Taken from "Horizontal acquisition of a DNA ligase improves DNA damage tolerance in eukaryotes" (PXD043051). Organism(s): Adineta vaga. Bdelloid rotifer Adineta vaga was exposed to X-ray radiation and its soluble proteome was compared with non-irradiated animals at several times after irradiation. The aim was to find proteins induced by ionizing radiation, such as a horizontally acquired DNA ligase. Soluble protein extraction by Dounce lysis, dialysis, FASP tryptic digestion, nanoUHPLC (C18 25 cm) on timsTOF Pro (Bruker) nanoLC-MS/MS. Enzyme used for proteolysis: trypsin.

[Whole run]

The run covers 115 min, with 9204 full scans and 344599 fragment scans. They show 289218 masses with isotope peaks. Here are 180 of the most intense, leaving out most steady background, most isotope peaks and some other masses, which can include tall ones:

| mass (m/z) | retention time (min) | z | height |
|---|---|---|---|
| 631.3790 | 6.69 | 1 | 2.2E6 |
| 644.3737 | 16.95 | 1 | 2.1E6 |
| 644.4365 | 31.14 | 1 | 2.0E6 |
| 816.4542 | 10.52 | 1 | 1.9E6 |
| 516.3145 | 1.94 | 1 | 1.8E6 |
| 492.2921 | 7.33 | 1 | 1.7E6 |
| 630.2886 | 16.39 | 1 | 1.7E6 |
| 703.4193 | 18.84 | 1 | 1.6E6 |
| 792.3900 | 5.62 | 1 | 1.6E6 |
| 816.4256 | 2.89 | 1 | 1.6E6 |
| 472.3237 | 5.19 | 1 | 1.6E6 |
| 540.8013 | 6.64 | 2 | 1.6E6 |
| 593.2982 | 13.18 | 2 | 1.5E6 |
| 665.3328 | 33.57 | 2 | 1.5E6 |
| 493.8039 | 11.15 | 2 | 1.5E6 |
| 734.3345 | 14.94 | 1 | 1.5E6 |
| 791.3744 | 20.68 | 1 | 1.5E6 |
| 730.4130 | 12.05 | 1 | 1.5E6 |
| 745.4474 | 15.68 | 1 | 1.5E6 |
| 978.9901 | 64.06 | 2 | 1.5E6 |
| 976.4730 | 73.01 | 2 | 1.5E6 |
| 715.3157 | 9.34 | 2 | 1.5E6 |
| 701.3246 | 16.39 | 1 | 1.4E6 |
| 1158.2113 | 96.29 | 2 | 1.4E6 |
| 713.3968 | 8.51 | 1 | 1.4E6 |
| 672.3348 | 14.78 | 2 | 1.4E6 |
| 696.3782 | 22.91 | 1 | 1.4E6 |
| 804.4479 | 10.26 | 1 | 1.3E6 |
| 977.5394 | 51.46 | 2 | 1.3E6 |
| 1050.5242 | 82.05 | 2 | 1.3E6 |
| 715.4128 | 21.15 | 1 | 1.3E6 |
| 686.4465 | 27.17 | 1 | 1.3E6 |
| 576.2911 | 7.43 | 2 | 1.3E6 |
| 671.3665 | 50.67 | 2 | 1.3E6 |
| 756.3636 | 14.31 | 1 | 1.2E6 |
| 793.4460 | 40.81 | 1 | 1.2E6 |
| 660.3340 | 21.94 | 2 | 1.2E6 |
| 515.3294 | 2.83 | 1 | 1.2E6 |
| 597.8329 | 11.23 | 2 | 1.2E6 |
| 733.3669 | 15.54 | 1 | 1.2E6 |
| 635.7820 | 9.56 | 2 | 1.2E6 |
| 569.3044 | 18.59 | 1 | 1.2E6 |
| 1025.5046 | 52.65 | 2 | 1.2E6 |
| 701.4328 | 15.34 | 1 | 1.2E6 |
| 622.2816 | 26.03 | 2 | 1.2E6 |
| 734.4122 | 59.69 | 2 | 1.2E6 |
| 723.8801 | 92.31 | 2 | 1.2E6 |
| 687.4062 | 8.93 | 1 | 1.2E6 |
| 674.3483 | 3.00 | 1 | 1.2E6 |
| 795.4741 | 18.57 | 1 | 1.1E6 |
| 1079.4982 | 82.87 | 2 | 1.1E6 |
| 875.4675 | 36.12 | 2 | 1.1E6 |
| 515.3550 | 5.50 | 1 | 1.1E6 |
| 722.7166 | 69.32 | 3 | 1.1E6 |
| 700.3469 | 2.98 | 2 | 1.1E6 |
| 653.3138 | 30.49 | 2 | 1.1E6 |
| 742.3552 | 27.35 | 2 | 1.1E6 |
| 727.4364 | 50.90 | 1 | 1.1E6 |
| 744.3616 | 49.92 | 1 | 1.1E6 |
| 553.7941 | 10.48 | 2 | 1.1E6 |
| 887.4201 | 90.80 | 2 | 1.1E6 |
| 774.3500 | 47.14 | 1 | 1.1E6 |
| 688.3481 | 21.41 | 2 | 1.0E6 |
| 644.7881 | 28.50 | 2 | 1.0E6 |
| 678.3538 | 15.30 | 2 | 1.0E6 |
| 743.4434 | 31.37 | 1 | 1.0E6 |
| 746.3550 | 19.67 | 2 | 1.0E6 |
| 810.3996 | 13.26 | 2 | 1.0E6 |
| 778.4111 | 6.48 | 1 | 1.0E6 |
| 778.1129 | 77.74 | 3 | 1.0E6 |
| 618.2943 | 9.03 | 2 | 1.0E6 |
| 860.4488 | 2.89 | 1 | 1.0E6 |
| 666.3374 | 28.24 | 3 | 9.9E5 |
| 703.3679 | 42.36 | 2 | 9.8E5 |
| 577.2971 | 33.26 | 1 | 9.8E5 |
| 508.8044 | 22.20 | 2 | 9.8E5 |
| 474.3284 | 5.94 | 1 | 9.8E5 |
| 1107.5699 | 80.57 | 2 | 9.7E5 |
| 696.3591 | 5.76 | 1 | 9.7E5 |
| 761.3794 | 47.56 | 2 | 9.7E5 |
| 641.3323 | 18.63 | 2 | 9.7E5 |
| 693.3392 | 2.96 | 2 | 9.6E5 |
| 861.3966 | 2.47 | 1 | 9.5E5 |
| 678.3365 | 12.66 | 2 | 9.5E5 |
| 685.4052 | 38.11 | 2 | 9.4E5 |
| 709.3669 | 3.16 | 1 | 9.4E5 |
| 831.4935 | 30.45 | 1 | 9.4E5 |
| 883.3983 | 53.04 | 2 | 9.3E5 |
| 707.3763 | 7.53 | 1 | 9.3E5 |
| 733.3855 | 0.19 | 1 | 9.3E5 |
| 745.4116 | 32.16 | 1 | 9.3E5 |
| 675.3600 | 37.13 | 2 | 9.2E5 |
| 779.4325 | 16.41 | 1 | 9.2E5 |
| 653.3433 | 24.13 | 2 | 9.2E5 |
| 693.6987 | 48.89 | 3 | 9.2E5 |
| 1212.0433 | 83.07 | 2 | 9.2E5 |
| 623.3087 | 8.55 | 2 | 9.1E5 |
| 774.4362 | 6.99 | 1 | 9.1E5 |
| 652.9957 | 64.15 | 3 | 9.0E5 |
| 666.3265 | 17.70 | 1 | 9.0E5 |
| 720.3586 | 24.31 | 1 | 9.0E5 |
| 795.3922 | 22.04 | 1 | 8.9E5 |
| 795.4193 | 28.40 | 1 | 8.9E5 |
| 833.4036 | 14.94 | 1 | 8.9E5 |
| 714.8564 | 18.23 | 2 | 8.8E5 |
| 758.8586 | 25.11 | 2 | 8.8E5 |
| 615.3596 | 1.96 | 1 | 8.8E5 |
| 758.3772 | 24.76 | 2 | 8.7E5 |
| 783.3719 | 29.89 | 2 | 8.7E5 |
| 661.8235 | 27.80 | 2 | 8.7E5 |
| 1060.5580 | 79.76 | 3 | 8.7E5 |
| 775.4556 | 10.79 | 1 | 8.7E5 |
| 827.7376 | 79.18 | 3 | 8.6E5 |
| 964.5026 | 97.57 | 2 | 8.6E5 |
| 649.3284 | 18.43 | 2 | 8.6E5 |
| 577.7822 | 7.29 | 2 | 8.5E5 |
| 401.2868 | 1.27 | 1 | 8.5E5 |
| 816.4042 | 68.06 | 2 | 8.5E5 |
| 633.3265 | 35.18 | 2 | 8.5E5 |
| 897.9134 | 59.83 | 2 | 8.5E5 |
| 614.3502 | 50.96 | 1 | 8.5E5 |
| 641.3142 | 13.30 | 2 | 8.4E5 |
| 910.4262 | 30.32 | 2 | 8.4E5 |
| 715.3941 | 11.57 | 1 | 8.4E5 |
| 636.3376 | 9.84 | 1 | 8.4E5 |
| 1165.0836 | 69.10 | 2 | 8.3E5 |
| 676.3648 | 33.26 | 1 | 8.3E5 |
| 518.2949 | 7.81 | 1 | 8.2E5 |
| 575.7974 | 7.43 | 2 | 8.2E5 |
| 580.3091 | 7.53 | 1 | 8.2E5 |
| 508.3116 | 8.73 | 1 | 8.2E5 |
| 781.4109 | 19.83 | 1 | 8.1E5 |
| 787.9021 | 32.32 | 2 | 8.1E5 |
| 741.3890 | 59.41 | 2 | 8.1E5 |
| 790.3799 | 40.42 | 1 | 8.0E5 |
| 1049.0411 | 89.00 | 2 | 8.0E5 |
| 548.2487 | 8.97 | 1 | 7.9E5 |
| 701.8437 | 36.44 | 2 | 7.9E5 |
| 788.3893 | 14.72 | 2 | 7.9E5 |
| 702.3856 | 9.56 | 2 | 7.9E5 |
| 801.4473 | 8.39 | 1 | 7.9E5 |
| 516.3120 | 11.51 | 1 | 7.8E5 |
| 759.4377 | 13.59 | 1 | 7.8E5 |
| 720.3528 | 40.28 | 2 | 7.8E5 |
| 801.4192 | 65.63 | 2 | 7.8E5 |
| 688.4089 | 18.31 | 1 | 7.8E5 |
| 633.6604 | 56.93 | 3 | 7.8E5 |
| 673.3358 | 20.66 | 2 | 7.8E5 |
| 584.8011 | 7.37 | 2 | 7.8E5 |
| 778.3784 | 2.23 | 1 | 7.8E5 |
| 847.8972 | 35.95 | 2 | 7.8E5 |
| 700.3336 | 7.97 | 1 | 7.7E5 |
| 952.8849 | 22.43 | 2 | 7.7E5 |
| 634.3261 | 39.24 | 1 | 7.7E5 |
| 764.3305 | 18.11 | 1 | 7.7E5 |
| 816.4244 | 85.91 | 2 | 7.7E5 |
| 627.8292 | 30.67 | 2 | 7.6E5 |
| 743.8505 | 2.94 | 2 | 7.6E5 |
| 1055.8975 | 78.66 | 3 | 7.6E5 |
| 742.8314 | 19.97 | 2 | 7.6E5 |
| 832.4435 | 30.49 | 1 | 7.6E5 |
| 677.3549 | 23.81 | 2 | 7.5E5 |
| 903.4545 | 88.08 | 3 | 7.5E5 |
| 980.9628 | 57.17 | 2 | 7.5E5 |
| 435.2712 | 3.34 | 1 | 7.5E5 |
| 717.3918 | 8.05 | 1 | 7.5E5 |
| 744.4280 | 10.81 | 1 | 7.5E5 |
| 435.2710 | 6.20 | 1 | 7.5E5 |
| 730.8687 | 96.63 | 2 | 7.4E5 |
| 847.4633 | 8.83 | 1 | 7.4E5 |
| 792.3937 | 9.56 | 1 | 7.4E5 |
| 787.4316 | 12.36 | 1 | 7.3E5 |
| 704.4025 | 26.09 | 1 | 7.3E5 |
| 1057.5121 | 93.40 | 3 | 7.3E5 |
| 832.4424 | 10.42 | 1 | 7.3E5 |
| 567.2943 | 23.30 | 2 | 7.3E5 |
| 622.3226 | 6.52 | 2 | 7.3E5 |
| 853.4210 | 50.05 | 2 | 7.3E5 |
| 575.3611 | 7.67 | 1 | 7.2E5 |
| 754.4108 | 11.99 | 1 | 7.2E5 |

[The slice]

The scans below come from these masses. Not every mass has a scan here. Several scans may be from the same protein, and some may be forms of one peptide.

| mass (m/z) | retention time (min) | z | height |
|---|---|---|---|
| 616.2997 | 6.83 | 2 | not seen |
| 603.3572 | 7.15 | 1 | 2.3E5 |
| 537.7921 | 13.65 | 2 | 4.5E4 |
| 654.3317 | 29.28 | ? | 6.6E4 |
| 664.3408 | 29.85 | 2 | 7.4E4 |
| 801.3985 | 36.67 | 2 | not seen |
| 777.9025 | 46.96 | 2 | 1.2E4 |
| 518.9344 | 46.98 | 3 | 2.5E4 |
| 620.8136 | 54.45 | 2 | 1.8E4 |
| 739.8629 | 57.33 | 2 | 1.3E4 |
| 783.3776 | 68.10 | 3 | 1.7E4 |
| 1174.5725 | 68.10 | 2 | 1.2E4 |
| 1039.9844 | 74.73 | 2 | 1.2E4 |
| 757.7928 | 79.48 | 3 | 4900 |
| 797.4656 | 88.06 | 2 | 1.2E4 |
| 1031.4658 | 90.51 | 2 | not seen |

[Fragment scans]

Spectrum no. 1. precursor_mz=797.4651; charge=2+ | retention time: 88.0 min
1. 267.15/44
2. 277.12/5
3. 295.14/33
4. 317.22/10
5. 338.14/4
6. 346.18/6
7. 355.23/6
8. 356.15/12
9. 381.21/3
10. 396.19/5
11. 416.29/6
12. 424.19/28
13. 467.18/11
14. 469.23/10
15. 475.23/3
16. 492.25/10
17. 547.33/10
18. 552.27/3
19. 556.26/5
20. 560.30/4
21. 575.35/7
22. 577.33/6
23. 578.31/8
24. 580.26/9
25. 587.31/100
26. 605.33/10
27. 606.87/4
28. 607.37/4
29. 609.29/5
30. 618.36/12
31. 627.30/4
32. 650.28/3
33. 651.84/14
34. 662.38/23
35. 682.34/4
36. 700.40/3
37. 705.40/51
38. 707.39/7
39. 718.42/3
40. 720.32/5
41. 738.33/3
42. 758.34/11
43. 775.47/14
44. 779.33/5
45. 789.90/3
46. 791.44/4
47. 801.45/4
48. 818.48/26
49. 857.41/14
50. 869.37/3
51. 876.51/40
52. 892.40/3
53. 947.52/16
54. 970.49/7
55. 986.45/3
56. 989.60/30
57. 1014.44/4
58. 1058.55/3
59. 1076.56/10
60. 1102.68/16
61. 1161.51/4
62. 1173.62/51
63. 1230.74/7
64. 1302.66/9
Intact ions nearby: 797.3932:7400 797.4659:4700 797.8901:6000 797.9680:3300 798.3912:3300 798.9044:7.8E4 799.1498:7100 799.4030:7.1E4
Possible identities:
1) YSIQLITLSSIISR (0.99)
Source protein: RuvB-like helicase (EDS130_LOCUS6418, A0A813UUQ9, Adineta ricciae)
Explained peaks: 587.31 (b5-H2O); 876.51 (y8); 989.60 (y9); 662.38 (y6); 1102.68 (y10); 775.47 (y7); 605.33 (b5); 492.25 (b4); 575.35 (y5); 1230.74 (y11); 577.33 (a5); 346.18 (b3-H2O); 355.23 (IQL internal); 607.37 (y11-H2O++ isotope); 801.45 (b7-H2O); 606.87 (y11-H2O++); 718.42 (b6); 700.40 (b6-H2O)

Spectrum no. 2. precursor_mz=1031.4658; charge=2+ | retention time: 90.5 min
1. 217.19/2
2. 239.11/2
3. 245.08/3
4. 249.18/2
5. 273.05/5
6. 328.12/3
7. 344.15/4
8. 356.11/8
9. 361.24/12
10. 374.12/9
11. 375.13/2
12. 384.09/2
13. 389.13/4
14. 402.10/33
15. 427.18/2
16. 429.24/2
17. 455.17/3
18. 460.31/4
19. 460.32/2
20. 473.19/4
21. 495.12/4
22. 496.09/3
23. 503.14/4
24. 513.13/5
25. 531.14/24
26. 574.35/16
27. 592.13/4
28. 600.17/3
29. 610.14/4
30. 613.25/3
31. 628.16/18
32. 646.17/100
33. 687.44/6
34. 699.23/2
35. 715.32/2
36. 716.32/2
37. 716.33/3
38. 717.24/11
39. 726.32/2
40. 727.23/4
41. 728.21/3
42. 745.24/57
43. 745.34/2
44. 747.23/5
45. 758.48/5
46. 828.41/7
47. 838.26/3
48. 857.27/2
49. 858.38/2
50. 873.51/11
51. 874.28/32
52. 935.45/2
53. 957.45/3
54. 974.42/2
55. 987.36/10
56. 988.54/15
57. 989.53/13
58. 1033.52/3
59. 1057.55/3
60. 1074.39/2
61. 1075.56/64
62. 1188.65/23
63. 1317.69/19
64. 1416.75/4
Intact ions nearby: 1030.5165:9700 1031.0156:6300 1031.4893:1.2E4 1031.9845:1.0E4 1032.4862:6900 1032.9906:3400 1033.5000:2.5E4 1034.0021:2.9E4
Possible identities:
1) C(+39.99)EEEDVEISDDALNVLTK (0.75)
2) another sequence or form (0.25)
Source protein: RuvB-like helicase (EDS130_LOCUS6418, A0A813UUQ9, Adineta ricciae), if the peptide is right
Explained peaks: 646.17 (b5); 1075.56 (y10); 745.24 (b6); 402.10 (b3); 874.28 (b7); 531.14 (b4); 1188.65 (y11); 1317.69 (y12); 628.16 (b5-H2O); 574.35 (y5); 988.54 (y9); 361.24 (y3); 873.51 (y8); 717.24 (a6); 987.36 (b8); 687.44 (y6); 513.13 (b4-H2O); 758.48 (y7); 273.05 (b2); 1416.75 (y13); 460.31 (y4); 344.15 (EDV internal); 727.23 (b6-H2O); 503.14 (a4); 473.19 (EEDV internal); 389.13 (SDDA internal); 1057.55 (y10-H2O); 245.08 (ED internal); 429.24 (VEIS internal); 1074.39 (b9); 384.09 (b3-H2O)

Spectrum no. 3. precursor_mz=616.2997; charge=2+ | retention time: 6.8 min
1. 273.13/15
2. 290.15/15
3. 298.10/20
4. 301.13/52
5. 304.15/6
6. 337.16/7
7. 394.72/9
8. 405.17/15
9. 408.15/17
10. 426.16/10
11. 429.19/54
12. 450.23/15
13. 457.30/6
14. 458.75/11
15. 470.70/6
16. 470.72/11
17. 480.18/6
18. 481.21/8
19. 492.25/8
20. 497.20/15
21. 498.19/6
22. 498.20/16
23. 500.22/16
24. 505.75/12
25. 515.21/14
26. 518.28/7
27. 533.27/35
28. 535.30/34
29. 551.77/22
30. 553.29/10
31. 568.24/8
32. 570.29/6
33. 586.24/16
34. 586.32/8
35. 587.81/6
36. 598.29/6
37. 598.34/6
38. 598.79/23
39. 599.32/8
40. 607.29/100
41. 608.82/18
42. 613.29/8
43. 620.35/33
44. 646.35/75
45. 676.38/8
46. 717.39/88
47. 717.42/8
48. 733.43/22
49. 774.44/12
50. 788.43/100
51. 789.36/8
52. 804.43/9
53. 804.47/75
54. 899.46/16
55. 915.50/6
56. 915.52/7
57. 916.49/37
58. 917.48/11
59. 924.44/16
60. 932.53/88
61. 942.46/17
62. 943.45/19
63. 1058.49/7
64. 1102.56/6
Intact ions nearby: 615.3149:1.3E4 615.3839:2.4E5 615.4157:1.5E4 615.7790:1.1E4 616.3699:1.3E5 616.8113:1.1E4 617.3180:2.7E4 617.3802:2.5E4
Possible identities:
1) EGEQAAIKDDR (0.99)
Source protein: Probable ATP-dependent RNA helicase DDX23 (QVE165_LOCUS48944, A0A815YMY2, Adineta steineri)
Explained peaks: 607.29 (prec-H2O++); 788.43 (y7); 717.39 (y6); 646.35 (y5); 916.49 (y8); 533.27 (y4); 551.77 (y10++); 298.10 (b3-H2O); 942.46 (b9); 899.46 (y8-NH3); 924.44 (b9-H2O); 586.24 (b6); 405.17 (y3); 497.20 (b5-H2O); 450.23 (y8-NH3++); 290.15 (y2); 515.21 (b5); 458.75 (y8++); 426.16 (b4-H2O); 394.72 (y7++); 568.24 (b6-H2O); 498.19 (b5-NH3); 1102.56 (y10)
Probable co-eluting peptide: YHQAIYRPGK (2+, m/z 616.83): 301.13 (b2); 429.19 (b3); 500.22 (b4); 620.35 (y5); 733.43 (y6); 804.47 (y7); 932.53 (y8)

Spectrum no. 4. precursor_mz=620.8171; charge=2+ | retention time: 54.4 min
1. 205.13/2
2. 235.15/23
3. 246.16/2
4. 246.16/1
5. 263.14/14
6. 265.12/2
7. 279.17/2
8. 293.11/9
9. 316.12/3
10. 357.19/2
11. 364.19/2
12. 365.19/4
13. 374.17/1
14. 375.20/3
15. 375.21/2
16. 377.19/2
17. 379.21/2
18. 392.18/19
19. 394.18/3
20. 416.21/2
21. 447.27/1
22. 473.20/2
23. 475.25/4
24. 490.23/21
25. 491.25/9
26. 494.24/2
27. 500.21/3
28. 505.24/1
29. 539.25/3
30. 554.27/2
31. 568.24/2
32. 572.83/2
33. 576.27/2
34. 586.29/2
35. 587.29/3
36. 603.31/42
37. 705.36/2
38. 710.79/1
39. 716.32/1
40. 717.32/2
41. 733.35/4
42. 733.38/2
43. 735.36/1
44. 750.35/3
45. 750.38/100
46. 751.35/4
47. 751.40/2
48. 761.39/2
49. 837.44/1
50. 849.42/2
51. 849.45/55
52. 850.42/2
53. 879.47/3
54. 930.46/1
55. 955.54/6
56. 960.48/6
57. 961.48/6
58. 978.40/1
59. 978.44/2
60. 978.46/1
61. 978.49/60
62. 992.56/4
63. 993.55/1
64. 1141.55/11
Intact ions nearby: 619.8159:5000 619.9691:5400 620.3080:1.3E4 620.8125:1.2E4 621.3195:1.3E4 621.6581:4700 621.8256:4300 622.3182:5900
Possible identities:
1) VYEVFLDEAR (0.99)
Source protein: RuvB-like helicase (EDS130_LOCUS6418, A0A813UUQ9, Adineta ricciae)
Explained peaks: 750.38 (y6); 978.49 (y8); 849.45 (y7); 603.31 (y5); 235.15 (a2); 490.23 (y4); 392.18 (b3); 263.14 (b2); 1141.55 (y9); 293.11 (YE internal); 491.25 (b4); 961.48 (y8-H2O isotope); 960.48 (y8-H2O); 475.25 (VFLD internal); 733.35 (y6-NH3); 375.20 (y3); 539.25 (YEVF internal); 246.16 (y2); 586.29 (y5-NH3); 364.19 (a3); 751.40 (b6); 265.12 (YE-CO internal); 473.20 (y4-NH3); 357.19 (y3-H2O); 374.17 (b3-H2O)

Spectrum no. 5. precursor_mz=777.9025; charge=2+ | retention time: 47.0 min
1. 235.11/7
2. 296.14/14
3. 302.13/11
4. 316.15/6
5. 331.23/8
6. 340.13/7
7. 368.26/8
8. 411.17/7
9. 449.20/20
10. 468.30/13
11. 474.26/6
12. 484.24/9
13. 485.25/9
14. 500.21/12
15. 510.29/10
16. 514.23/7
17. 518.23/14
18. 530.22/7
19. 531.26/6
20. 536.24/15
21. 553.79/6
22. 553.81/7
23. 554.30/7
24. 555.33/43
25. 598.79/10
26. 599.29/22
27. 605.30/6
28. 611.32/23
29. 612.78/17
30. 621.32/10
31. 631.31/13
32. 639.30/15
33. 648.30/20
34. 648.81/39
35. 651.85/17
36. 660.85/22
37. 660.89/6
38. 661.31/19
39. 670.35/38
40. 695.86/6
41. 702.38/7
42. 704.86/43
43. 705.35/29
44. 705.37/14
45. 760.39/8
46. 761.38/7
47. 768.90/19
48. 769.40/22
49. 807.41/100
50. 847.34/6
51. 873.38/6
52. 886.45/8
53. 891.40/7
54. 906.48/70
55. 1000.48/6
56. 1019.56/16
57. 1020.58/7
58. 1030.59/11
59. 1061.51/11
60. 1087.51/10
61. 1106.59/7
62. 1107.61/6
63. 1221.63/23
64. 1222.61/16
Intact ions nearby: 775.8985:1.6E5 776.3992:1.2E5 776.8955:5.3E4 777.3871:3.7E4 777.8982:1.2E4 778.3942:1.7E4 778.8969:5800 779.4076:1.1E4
Possible identities:
1) FSVDSLVHDSHALK (0.99)
Source protein: a variant or close relative of 2-amino-3-carboxymuconate-6-semialdehyde decarboxylase (EDS130_LOCUS21649, A0A815YHV5, Adineta ricciae)
Explained peaks: 807.41 (y7); 906.48 (y8); 555.33 (y5); 704.86 (b13++); 670.35 (y6); 1221.63 (y11); 611.32 (y11++); 660.85 (y12++); 769.40 (prec-NH3++); 648.30 (b12++); 449.20 (b4); 768.90 (prec-H2O++); 612.78 (b11++); 651.85 (y12-H2O++); 1019.56 (y9); 536.24 (b5); 639.30 (b12-H2O++); 518.23 (b5-H2O); 296.14 (SHA internal); 468.30 (y4); 631.31 (b6-H2O); 510.29 (y9++); 1087.51 (b10); 331.23 (y3); 235.11 (b2); 553.81 (y10++); 411.17 (DSHA internal); 340.13 (HDS internal); 1106.59 (y10); 316.15 (DSL internal); 695.86 (y13-NH3++); 1000.48 (b9)

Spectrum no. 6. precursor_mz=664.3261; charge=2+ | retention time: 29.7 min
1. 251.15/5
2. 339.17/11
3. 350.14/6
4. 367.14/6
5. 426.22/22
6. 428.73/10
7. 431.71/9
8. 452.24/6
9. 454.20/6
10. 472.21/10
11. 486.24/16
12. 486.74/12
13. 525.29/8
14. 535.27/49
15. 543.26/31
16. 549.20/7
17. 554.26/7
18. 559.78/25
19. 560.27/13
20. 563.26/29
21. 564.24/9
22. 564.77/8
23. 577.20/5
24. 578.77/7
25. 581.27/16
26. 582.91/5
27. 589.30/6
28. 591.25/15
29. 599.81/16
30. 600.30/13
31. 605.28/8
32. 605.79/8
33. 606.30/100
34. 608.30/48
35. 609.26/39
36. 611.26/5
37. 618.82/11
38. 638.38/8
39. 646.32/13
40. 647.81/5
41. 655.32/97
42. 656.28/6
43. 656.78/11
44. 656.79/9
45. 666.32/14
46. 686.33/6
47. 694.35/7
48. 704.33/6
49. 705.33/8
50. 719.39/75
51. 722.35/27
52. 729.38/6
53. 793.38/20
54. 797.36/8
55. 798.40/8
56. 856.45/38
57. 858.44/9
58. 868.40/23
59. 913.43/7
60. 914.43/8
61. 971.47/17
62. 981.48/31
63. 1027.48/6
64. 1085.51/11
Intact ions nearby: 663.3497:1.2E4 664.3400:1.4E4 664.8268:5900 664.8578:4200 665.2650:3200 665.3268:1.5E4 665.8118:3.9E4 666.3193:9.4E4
Possible identities:
1) ELNDHIASIC(+57.02)R (0.99)
Source protein: 2-amino-3-carboxymuconate-6-semialdehyde decarboxylase (EDS130_LOCUS21649, A0A815YHV5, Adineta ricciae)
Explained peaks: 606.30 (y5); 655.32 (prec-H2O++); 719.39 (y6); 535.27 (y4); 609.26 (b5); 856.45 (y7); 543.26 (y9++); 722.35 (b6); 793.38 (b7); 971.47 (y8); 581.27 (a5); 486.24 (y8++); 599.81 (y10++); 591.25 (b5-H2O); 339.17 (b3-H2O); 1085.51 (y9); 428.73 (y7++); 472.21 (b4); 431.71 (b8-H2O++); 705.33 (b6-NH3); 694.35 (a6); 454.20 (b4-H2O); 704.33 (b6-H2O); 367.14 (NDH internal); 251.15 (HI internal)

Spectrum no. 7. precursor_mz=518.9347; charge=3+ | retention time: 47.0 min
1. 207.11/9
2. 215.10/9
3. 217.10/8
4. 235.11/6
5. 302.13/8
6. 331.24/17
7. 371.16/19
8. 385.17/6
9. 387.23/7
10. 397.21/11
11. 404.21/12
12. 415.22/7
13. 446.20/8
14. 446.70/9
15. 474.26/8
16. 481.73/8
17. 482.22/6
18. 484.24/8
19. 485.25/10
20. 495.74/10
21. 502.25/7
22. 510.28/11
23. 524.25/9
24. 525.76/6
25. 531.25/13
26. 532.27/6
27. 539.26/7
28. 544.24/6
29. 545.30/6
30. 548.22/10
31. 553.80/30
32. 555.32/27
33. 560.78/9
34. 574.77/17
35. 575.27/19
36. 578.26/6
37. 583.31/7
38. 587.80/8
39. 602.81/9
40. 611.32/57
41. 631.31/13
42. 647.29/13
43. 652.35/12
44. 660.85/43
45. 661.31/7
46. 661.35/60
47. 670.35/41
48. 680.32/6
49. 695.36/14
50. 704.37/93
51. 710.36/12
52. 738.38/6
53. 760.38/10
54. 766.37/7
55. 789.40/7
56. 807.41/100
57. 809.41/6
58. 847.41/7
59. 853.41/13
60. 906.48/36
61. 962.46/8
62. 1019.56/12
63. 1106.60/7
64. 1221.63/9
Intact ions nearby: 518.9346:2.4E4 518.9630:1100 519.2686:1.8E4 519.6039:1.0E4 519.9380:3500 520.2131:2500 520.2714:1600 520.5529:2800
Same neutral mass as scan 5, in a different charge state and at about the same time. Shared peaks include that scan's y8, y9, y9++, y10, y10++, y11, y11++ and y12++.
Possible identities:
1) FSVDSLVHDSHALK (0.99)
Source protein: a variant or close relative of 2-amino-3-carboxymuconate-6-semialdehyde decarboxylase (EDS130_LOCUS21649, A0A815YHV5, Adineta ricciae)
Explained peaks: 807.41 (y7); 704.37 (y13++); 661.35 (y12++ isotope); 611.32 (y11++); 660.85 (y12++); 670.35 (y6); 906.48 (y8); 553.80 (y10++); 555.32 (y5); 331.24 (y3); 695.36 (y13-H2O++); 631.31 (b6-H2O); 652.35 (y6-H2O); 404.21 (y7++); 1019.56 (y9); 510.28 (y9++); 207.11 (a2); 602.81 (y11-NH3++); 1221.63 (y11); 215.10 (VD internal); 217.10 (b2-H2O); 302.13 (SVD internal); 1106.60 (y10); 415.22 (VDSL internal); 789.40 (y7-H2O); 545.30 (y10-NH3++); 235.11 (b2)

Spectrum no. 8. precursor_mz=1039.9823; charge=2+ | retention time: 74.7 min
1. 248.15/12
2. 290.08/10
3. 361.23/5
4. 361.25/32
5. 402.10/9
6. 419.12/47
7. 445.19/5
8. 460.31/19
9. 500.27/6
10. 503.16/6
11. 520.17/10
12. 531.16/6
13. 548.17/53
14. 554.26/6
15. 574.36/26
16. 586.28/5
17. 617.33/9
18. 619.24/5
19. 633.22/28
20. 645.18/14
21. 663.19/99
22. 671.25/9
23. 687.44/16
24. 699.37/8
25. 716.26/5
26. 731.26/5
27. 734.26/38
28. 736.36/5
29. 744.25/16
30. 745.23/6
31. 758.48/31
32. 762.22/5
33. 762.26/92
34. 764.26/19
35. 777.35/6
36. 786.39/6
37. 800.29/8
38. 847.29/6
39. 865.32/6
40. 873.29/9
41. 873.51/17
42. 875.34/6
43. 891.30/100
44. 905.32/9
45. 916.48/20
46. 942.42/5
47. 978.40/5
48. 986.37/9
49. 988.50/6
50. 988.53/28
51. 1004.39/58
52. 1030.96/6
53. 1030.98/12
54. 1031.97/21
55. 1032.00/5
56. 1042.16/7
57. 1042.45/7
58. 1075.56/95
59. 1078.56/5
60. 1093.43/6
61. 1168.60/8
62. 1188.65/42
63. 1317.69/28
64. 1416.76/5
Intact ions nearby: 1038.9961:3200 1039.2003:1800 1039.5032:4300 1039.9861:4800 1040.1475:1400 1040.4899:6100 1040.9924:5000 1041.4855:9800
Possible identities:
1) C(+57.02)EEEDVEISDDALNVLTK (0.99)
Source protein: RuvB-like helicase (EDS130_LOCUS6418, A0A813UUQ9, Adineta ricciae)
Explained peaks: 891.30 (b7); 663.19 (b5); 1075.56 (y10); 762.26 (b6); 1004.39 (b8); 548.17 (b4); 419.12 (b3); 1188.65 (y11); 734.26 (a6); 361.25 (y3); 758.48 (y7); 988.53 (y9); 1317.69 (y12); 574.36 (y5); 460.31 (y4); 873.51 (y8); 687.44 (y6); 744.25 (b6-H2O); 645.18 (b5-H2O); 1030.98 (prec-H2O++); 520.17 (a4); 290.08 (b2); 873.29 (b7-H2O); 503.16 (EEED internal); 1416.76 (y13); 445.19 (EISD internal)

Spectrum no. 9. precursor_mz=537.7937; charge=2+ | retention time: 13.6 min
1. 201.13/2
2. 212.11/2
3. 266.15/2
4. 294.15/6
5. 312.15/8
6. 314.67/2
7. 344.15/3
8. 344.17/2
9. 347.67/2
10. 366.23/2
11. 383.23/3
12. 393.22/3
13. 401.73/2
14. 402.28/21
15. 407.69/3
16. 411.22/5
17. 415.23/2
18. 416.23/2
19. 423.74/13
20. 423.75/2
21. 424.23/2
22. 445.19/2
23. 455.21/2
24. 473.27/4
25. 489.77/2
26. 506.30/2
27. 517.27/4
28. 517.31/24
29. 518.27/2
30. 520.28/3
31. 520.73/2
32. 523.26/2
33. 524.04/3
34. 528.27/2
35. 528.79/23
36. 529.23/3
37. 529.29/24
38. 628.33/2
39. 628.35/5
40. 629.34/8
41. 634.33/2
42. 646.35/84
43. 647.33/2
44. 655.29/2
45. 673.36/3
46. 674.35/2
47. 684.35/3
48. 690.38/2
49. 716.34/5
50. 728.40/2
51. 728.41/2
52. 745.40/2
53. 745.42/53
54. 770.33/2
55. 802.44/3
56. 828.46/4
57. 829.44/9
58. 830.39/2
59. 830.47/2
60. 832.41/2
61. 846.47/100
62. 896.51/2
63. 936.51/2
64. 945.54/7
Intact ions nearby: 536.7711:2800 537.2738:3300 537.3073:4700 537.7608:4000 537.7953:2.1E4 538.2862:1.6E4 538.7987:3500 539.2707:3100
Possible identities:
1) EVTVEDVKR (0.99)
Source protein: RuvB-like helicase (EDS130_LOCUS6418, A0A813UUQ9, Adineta ricciae)
Explained peaks: 846.47 (y7); 646.35 (y5); 745.42 (y6); 517.31 (y4); 529.29 (prec-H2O++ isotope); 528.79 (prec-H2O++); 402.28 (y3); 423.74 (y7++); 829.44 (y7-NH3); 312.15 (b3-H2O); 945.54 (y8); 411.22 (b4-H2O); 628.35 (y5-H2O); 828.46 (y7-H2O); 473.27 (y8++); 344.15 (VED internal); 314.67 (y5-H2O++); 445.19 (TVED internal); 728.40 (y6-NH3); 201.13 (a2)

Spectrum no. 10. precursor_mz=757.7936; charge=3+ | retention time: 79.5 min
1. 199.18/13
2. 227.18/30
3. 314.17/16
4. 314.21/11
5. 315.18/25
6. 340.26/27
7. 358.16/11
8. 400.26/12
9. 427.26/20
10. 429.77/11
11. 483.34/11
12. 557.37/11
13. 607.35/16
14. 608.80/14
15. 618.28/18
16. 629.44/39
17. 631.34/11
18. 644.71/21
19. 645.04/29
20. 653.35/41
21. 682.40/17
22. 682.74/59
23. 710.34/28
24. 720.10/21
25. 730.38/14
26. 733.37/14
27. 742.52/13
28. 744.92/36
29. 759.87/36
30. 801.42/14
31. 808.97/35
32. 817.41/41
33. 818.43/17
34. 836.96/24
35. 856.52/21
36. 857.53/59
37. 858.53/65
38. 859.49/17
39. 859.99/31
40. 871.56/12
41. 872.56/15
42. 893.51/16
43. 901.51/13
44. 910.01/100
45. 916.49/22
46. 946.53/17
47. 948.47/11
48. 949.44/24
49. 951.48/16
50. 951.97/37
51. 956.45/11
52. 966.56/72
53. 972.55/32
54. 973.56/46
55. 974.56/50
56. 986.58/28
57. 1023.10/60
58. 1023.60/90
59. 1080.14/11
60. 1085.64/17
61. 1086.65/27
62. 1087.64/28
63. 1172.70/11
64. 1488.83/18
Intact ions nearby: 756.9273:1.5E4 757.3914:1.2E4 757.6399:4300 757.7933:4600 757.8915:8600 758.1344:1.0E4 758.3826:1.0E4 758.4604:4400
Possible identities:
1) LLIITTKPYEIDEIKQILK (0.99)
Source protein: RuvB-like helicase (EDS130_LOCUS6418, A0A813UUQ9, Adineta ricciae)
Explained peaks: 910.01 (y15++); 1023.60 (y17++ isotope); 966.56 (y16++); 1023.10 (y17++); 629.44 (y5); 744.92 (y12++); 808.97 (y13++); 859.99 (y14++ isotope); 227.18 (b2); 645.04 (y16+++ isotope); 986.58 (y8); 340.26 (b3); 644.71 (y16+++); 720.10 (y18+++); 1488.83 (y12); 618.28 (PYEID internal); 682.40 (y17+++); 859.49 (y14++); 742.52 (y6); 199.18 (a2); 871.56 (y7); 358.16 (EID internal); 1172.70 (b10)

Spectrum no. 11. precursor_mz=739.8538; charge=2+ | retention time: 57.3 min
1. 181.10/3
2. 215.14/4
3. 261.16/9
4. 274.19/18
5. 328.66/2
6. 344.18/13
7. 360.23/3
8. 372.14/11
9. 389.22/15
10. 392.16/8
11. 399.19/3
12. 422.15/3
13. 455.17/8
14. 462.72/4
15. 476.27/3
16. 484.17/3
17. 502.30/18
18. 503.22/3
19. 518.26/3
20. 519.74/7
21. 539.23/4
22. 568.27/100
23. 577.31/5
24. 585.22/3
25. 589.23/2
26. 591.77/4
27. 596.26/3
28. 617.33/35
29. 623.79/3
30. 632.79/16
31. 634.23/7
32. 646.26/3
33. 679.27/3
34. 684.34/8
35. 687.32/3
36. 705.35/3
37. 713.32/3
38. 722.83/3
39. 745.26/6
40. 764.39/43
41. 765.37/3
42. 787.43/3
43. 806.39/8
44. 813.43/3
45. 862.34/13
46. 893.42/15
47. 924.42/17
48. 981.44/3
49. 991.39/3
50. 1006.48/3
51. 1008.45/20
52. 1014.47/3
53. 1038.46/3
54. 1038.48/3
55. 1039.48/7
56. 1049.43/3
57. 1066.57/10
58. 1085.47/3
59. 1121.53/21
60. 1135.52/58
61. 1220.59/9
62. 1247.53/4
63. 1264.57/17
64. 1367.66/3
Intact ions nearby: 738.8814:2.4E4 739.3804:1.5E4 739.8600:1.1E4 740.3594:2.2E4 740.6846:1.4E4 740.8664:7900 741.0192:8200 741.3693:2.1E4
Possible identities:
1) TIEPNC(+57.02)FDIDVR (0.99)
Source protein: 2-amino-3-carboxymuconate-6-semialdehyde decarboxylase (EDS130_LOCUS21649, A0A815YHV5, Adineta ricciae)
Explained peaks: 568.27 (y9++); 1135.52 (y9); 764.39 (y6); 617.33 (y5); 274.19 (y2); 502.30 (y4); 1264.57 (y10); 924.42 (y7); 632.79 (y10++); 389.22 (y3); 344.18 (b3); 372.14 (PNC(+57.02) internal); 519.74 (y8++); 634.23 (PNC(+57.02)FD internal); 215.14 (b2); 1247.53 (y10-NH3); 462.72 (y7++); 623.79 (y10-H2O++); 422.15 (NC(+57.02)F internal); 1038.46 (y8)

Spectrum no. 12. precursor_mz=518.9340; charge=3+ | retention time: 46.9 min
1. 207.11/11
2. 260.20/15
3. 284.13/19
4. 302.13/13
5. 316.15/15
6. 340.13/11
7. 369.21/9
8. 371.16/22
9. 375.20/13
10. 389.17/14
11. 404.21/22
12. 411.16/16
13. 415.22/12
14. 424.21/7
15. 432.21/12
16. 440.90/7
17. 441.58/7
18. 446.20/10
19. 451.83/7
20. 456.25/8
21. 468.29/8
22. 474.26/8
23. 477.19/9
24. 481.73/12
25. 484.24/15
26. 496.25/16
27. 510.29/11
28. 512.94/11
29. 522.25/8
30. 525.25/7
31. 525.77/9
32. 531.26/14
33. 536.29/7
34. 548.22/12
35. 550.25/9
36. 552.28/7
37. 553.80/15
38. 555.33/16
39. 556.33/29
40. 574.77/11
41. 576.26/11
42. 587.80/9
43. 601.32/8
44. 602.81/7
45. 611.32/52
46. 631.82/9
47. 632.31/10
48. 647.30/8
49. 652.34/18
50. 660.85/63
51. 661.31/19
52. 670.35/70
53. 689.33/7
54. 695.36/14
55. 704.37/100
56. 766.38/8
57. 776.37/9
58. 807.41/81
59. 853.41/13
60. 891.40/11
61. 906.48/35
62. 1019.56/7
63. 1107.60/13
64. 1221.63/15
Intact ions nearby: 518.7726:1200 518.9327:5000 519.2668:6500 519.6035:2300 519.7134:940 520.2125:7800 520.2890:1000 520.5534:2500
Same precursor as scan 7 and at about the same time. Recurring here: scan 7's y8, y9, y9++, y10++, y11, y11++, y12++ and y13++.
Possible identities:
1) FSVDSLVHDSHALK (0.99)
Source protein: a variant or close relative of 2-amino-3-carboxymuconate-6-semialdehyde decarboxylase (EDS130_LOCUS21649, A0A815YHV5, Adineta ricciae)
Explained peaks: 704.37 (y13++); 807.41 (y7); 670.35 (y6); 660.85 (y12++); 611.32 (y11++); 906.48 (y8); 404.21 (y7++); 284.13 (SVD-H2O internal); 652.34 (y6-H2O); 555.33 (y5); 411.16 (DSHA internal); 260.20 (y2); 553.80 (y10++); 1221.63 (y11); 316.15 (DSL internal); 695.36 (y13-H2O++); 389.17 (SVDS internal); 302.13 (SVD internal); 415.22 (VDSL internal); 340.13 (HDS internal); 510.29 (y9++); 512.94 (prec-H2O+++); 477.19 (HDSH internal); 468.29 (y4); 602.81 (y11-NH3++); 1019.56 (y9); 440.90 (y12+++)

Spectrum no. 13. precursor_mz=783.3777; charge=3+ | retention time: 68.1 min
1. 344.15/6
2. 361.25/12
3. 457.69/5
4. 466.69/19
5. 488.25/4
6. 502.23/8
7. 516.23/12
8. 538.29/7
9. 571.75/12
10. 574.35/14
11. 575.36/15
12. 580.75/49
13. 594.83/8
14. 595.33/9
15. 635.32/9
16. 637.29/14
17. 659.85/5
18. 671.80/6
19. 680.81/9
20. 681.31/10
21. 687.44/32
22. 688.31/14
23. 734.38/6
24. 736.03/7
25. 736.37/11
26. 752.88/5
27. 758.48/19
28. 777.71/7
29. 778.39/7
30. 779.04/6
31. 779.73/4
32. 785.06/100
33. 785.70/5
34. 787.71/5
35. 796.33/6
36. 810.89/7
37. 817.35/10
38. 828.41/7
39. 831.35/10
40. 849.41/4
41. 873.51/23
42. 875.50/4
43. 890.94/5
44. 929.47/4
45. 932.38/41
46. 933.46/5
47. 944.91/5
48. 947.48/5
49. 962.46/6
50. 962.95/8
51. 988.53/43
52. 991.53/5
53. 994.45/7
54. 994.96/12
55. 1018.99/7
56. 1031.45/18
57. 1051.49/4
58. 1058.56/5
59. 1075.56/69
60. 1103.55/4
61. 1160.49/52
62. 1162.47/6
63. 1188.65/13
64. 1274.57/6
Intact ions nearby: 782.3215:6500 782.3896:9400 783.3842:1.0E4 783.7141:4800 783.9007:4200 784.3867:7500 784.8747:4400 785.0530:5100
Relative to scan 8, the neutral mass is about 269.16 Da heavier. Recurring here: that scan's y3, y5, y6, y7, y8, y9, y10 and y11. Shifted by that mass: scan 8's b7 to 1160.49 (b9 here).
Possible identities:
1) IRC(+57.02)EEEDVEISDDALNVLTK (0.99)
Source protein: RuvB-like helicase (EDS130_LOCUS6418, A0A813UUQ9, Adineta ricciae)
Explained peaks: 1075.56 (y10); 1160.49 (b9); 580.75 (b9++); 988.53 (y9); 932.38 (b7); 687.44 (y6); 873.51 (y8); 466.69 (b7++); 758.48 (y7); 1031.45 (b8); 688.31 (b5); 637.29 (b10++); 574.35 (y5); 1188.65 (y11); 516.23 (b8++); 361.25 (y3); 994.96 (b17++ isotope); 571.75 (b9-H2O++); 831.35 (b14++); 681.31 (b11++ isotope); 817.35 (b6); 595.33 (y11++ isotope); 680.81 (b11++); 594.83 (y11++); 777.71 (prec-NH3+++); 538.29 (y10++); 994.45 (b17++); 671.80 (b11-H2O++); 344.15 (EDV internal); 457.69 (b7-H2O++); 944.91 (b16++)

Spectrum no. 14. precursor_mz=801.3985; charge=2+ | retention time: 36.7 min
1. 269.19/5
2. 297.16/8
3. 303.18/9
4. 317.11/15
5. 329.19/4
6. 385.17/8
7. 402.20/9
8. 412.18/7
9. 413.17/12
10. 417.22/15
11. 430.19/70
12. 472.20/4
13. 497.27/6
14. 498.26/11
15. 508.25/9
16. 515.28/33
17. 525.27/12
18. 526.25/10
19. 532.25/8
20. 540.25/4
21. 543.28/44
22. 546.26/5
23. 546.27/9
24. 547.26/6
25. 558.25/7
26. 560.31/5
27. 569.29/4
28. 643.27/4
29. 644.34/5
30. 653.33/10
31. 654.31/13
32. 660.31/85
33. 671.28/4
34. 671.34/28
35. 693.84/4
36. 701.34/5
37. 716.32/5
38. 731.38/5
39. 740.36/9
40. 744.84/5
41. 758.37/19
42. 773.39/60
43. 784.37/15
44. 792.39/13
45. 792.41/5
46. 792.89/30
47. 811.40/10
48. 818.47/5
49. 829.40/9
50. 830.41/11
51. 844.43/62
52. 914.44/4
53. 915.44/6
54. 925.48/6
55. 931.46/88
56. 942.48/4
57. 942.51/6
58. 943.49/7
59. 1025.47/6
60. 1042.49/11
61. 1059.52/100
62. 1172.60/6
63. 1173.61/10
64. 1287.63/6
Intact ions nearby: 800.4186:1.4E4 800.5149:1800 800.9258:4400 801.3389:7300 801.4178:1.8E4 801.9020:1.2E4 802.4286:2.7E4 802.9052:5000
Possible identities:
1) LSNDIQSAINENQR (0.99)
Source protein: Uncharacterized protein (EDS130_LOCUS39240, A0A815PAR0, Adineta ricciae)
Explained peaks: 1059.52 (y9); 931.46 (y8); 660.31 (y5); 430.19 (b4); 844.43 (y7); 773.39 (y6); 543.28 (b5); 515.28 (a5); 792.89 (prec-NH3++); 671.34 (b6); 758.37 (b7); 317.11 (SND internal); 417.22 (y3); 792.39 (prec-H2O++); 654.31 (b6-NH3); 525.27 (b5-H2O); 413.17 (b4-NH3); 1042.49 (y9-NH3); 653.33 (b6-H2O); 811.40 (b8-H2O); 526.25 (b5-NH3); 402.20 (a4); 303.18 (y2); 740.36 (b7-H2O); 829.40 (b8); 297.16 (b3-H2O); 412.18 (b4-H2O); 1287.63 (y11); 1172.60 (y10); 701.34 (y12++); 546.26 (y4); 942.48 (b9); 643.27 (y5-NH3); 914.44 (y8-NH3)

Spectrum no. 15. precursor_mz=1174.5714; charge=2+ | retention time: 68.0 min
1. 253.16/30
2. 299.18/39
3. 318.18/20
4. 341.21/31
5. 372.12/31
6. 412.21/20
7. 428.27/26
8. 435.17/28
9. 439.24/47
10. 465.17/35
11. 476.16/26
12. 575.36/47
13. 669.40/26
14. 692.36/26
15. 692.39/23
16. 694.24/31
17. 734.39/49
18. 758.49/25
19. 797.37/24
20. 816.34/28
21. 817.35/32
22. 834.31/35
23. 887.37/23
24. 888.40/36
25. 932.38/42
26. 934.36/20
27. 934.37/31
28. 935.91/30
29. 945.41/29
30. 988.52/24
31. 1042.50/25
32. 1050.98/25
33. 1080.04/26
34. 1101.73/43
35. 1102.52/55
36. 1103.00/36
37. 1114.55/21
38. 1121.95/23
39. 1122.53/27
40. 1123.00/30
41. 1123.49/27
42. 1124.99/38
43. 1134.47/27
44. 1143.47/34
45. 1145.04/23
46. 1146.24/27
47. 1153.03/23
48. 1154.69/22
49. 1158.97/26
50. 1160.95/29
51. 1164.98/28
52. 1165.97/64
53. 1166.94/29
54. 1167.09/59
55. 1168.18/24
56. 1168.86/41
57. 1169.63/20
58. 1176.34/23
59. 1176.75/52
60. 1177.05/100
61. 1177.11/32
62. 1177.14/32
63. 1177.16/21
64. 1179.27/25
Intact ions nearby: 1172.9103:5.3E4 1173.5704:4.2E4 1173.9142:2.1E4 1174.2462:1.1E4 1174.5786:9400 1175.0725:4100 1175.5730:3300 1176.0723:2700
The same neutral mass as scan 13, in a different charge state and at about the same time. Recurring here: that scan's b6, b7, y7 and y9.
Possible identities:
1) IRC(+57.02)EEEDVEISDDALNVLTK (0.90)
Source protein: RuvB-like helicase (EDS130_LOCUS6418, A0A813UUQ9, Adineta ricciae)
Explained peaks: 932.38 (b7); 1143.47 (b9-NH3); 817.35 (b6); 935.91 (b16-H2O++); 253.16 (b2-NH3); 758.49 (y7); 1050.98 (b18++); 988.52 (y9); 412.21 (b3-H2O)

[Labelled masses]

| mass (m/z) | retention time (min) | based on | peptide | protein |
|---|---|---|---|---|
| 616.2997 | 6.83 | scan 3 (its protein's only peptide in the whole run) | EGEQAAIKDDR | Probable ATP-dependent RNA helicase DDX23 (A0A815YMY2) (rests on one peptide) |
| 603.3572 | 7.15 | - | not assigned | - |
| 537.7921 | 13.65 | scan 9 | EVTVEDVKR | RuvB-like helicase (A0A813UUQ9) |
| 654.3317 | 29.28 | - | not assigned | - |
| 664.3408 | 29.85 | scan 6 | ELNDHIASIC(+57.02)R | 2-amino-3-carboxymuconate-6-semialdehyde decarboxylase (A0A815YHV5) |
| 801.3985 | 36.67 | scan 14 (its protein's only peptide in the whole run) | LSNDIQSAINENQR | Uncharacterized protein (A0A815PAR0) (rests on one peptide) |
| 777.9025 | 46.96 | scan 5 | FSVDSLVHDSHALK | a variant or close relative of 2-amino-3-carboxymuconate-6-semialdehyde decarboxylase (A0A815YHV5) |
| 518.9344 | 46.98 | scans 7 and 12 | FSVDSLVHDSHALK | a variant or close relative of 2-amino-3-carboxymuconate-6-semialdehyde decarboxylase (A0A815YHV5) |
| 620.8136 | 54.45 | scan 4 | VYEVFLDEAR | RuvB-like helicase (A0A813UUQ9) |
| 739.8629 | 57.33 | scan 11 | TIEPNC(+57.02)FDIDVR | 2-amino-3-carboxymuconate-6-semialdehyde decarboxylase (A0A815YHV5) |
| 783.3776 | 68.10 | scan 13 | IRC(+57.02)EEEDVEISDDALNVLTK | RuvB-like helicase (A0A813UUQ9) |
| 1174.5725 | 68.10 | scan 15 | IRC(+57.02)EEEDVEISDDALNVLTK | RuvB-like helicase (A0A813UUQ9) |
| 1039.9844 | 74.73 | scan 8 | C(+57.02)EEEDVEISDDALNVLTK | RuvB-like helicase (A0A813UUQ9) |
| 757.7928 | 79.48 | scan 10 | LLIITTKPYEIDEIKQILK | RuvB-like helicase (A0A813UUQ9) |
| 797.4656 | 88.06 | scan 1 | YSIQLITLSSIISR | RuvB-like helicase (A0A813UUQ9) |
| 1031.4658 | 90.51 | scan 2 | C(+39.99)EEEDVEISDDALNVLTK (uncertain) | RuvB-like helicase (A0A813UUQ9), if the peptide is right |

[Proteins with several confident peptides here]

- Scans 1, 4, 8, 9, 10, 13 and 15: 6 peptides of RuvB-like helicase (EDS130_LOCUS6418, A0A813UUQ9, Adineta ricciae). These scans cover residues 353-391, 400-413 and 419-437 of its 467 residues. Scan 2 may belong here too.
- Scans 5, 6, 7, 11 and 12: 3 peptides of 2-amino-3-carboxymuconate-6-semialdehyde decarboxylase (EDS130_LOCUS21649, A0A815YHV5, Adineta ricciae) or of its close relatives.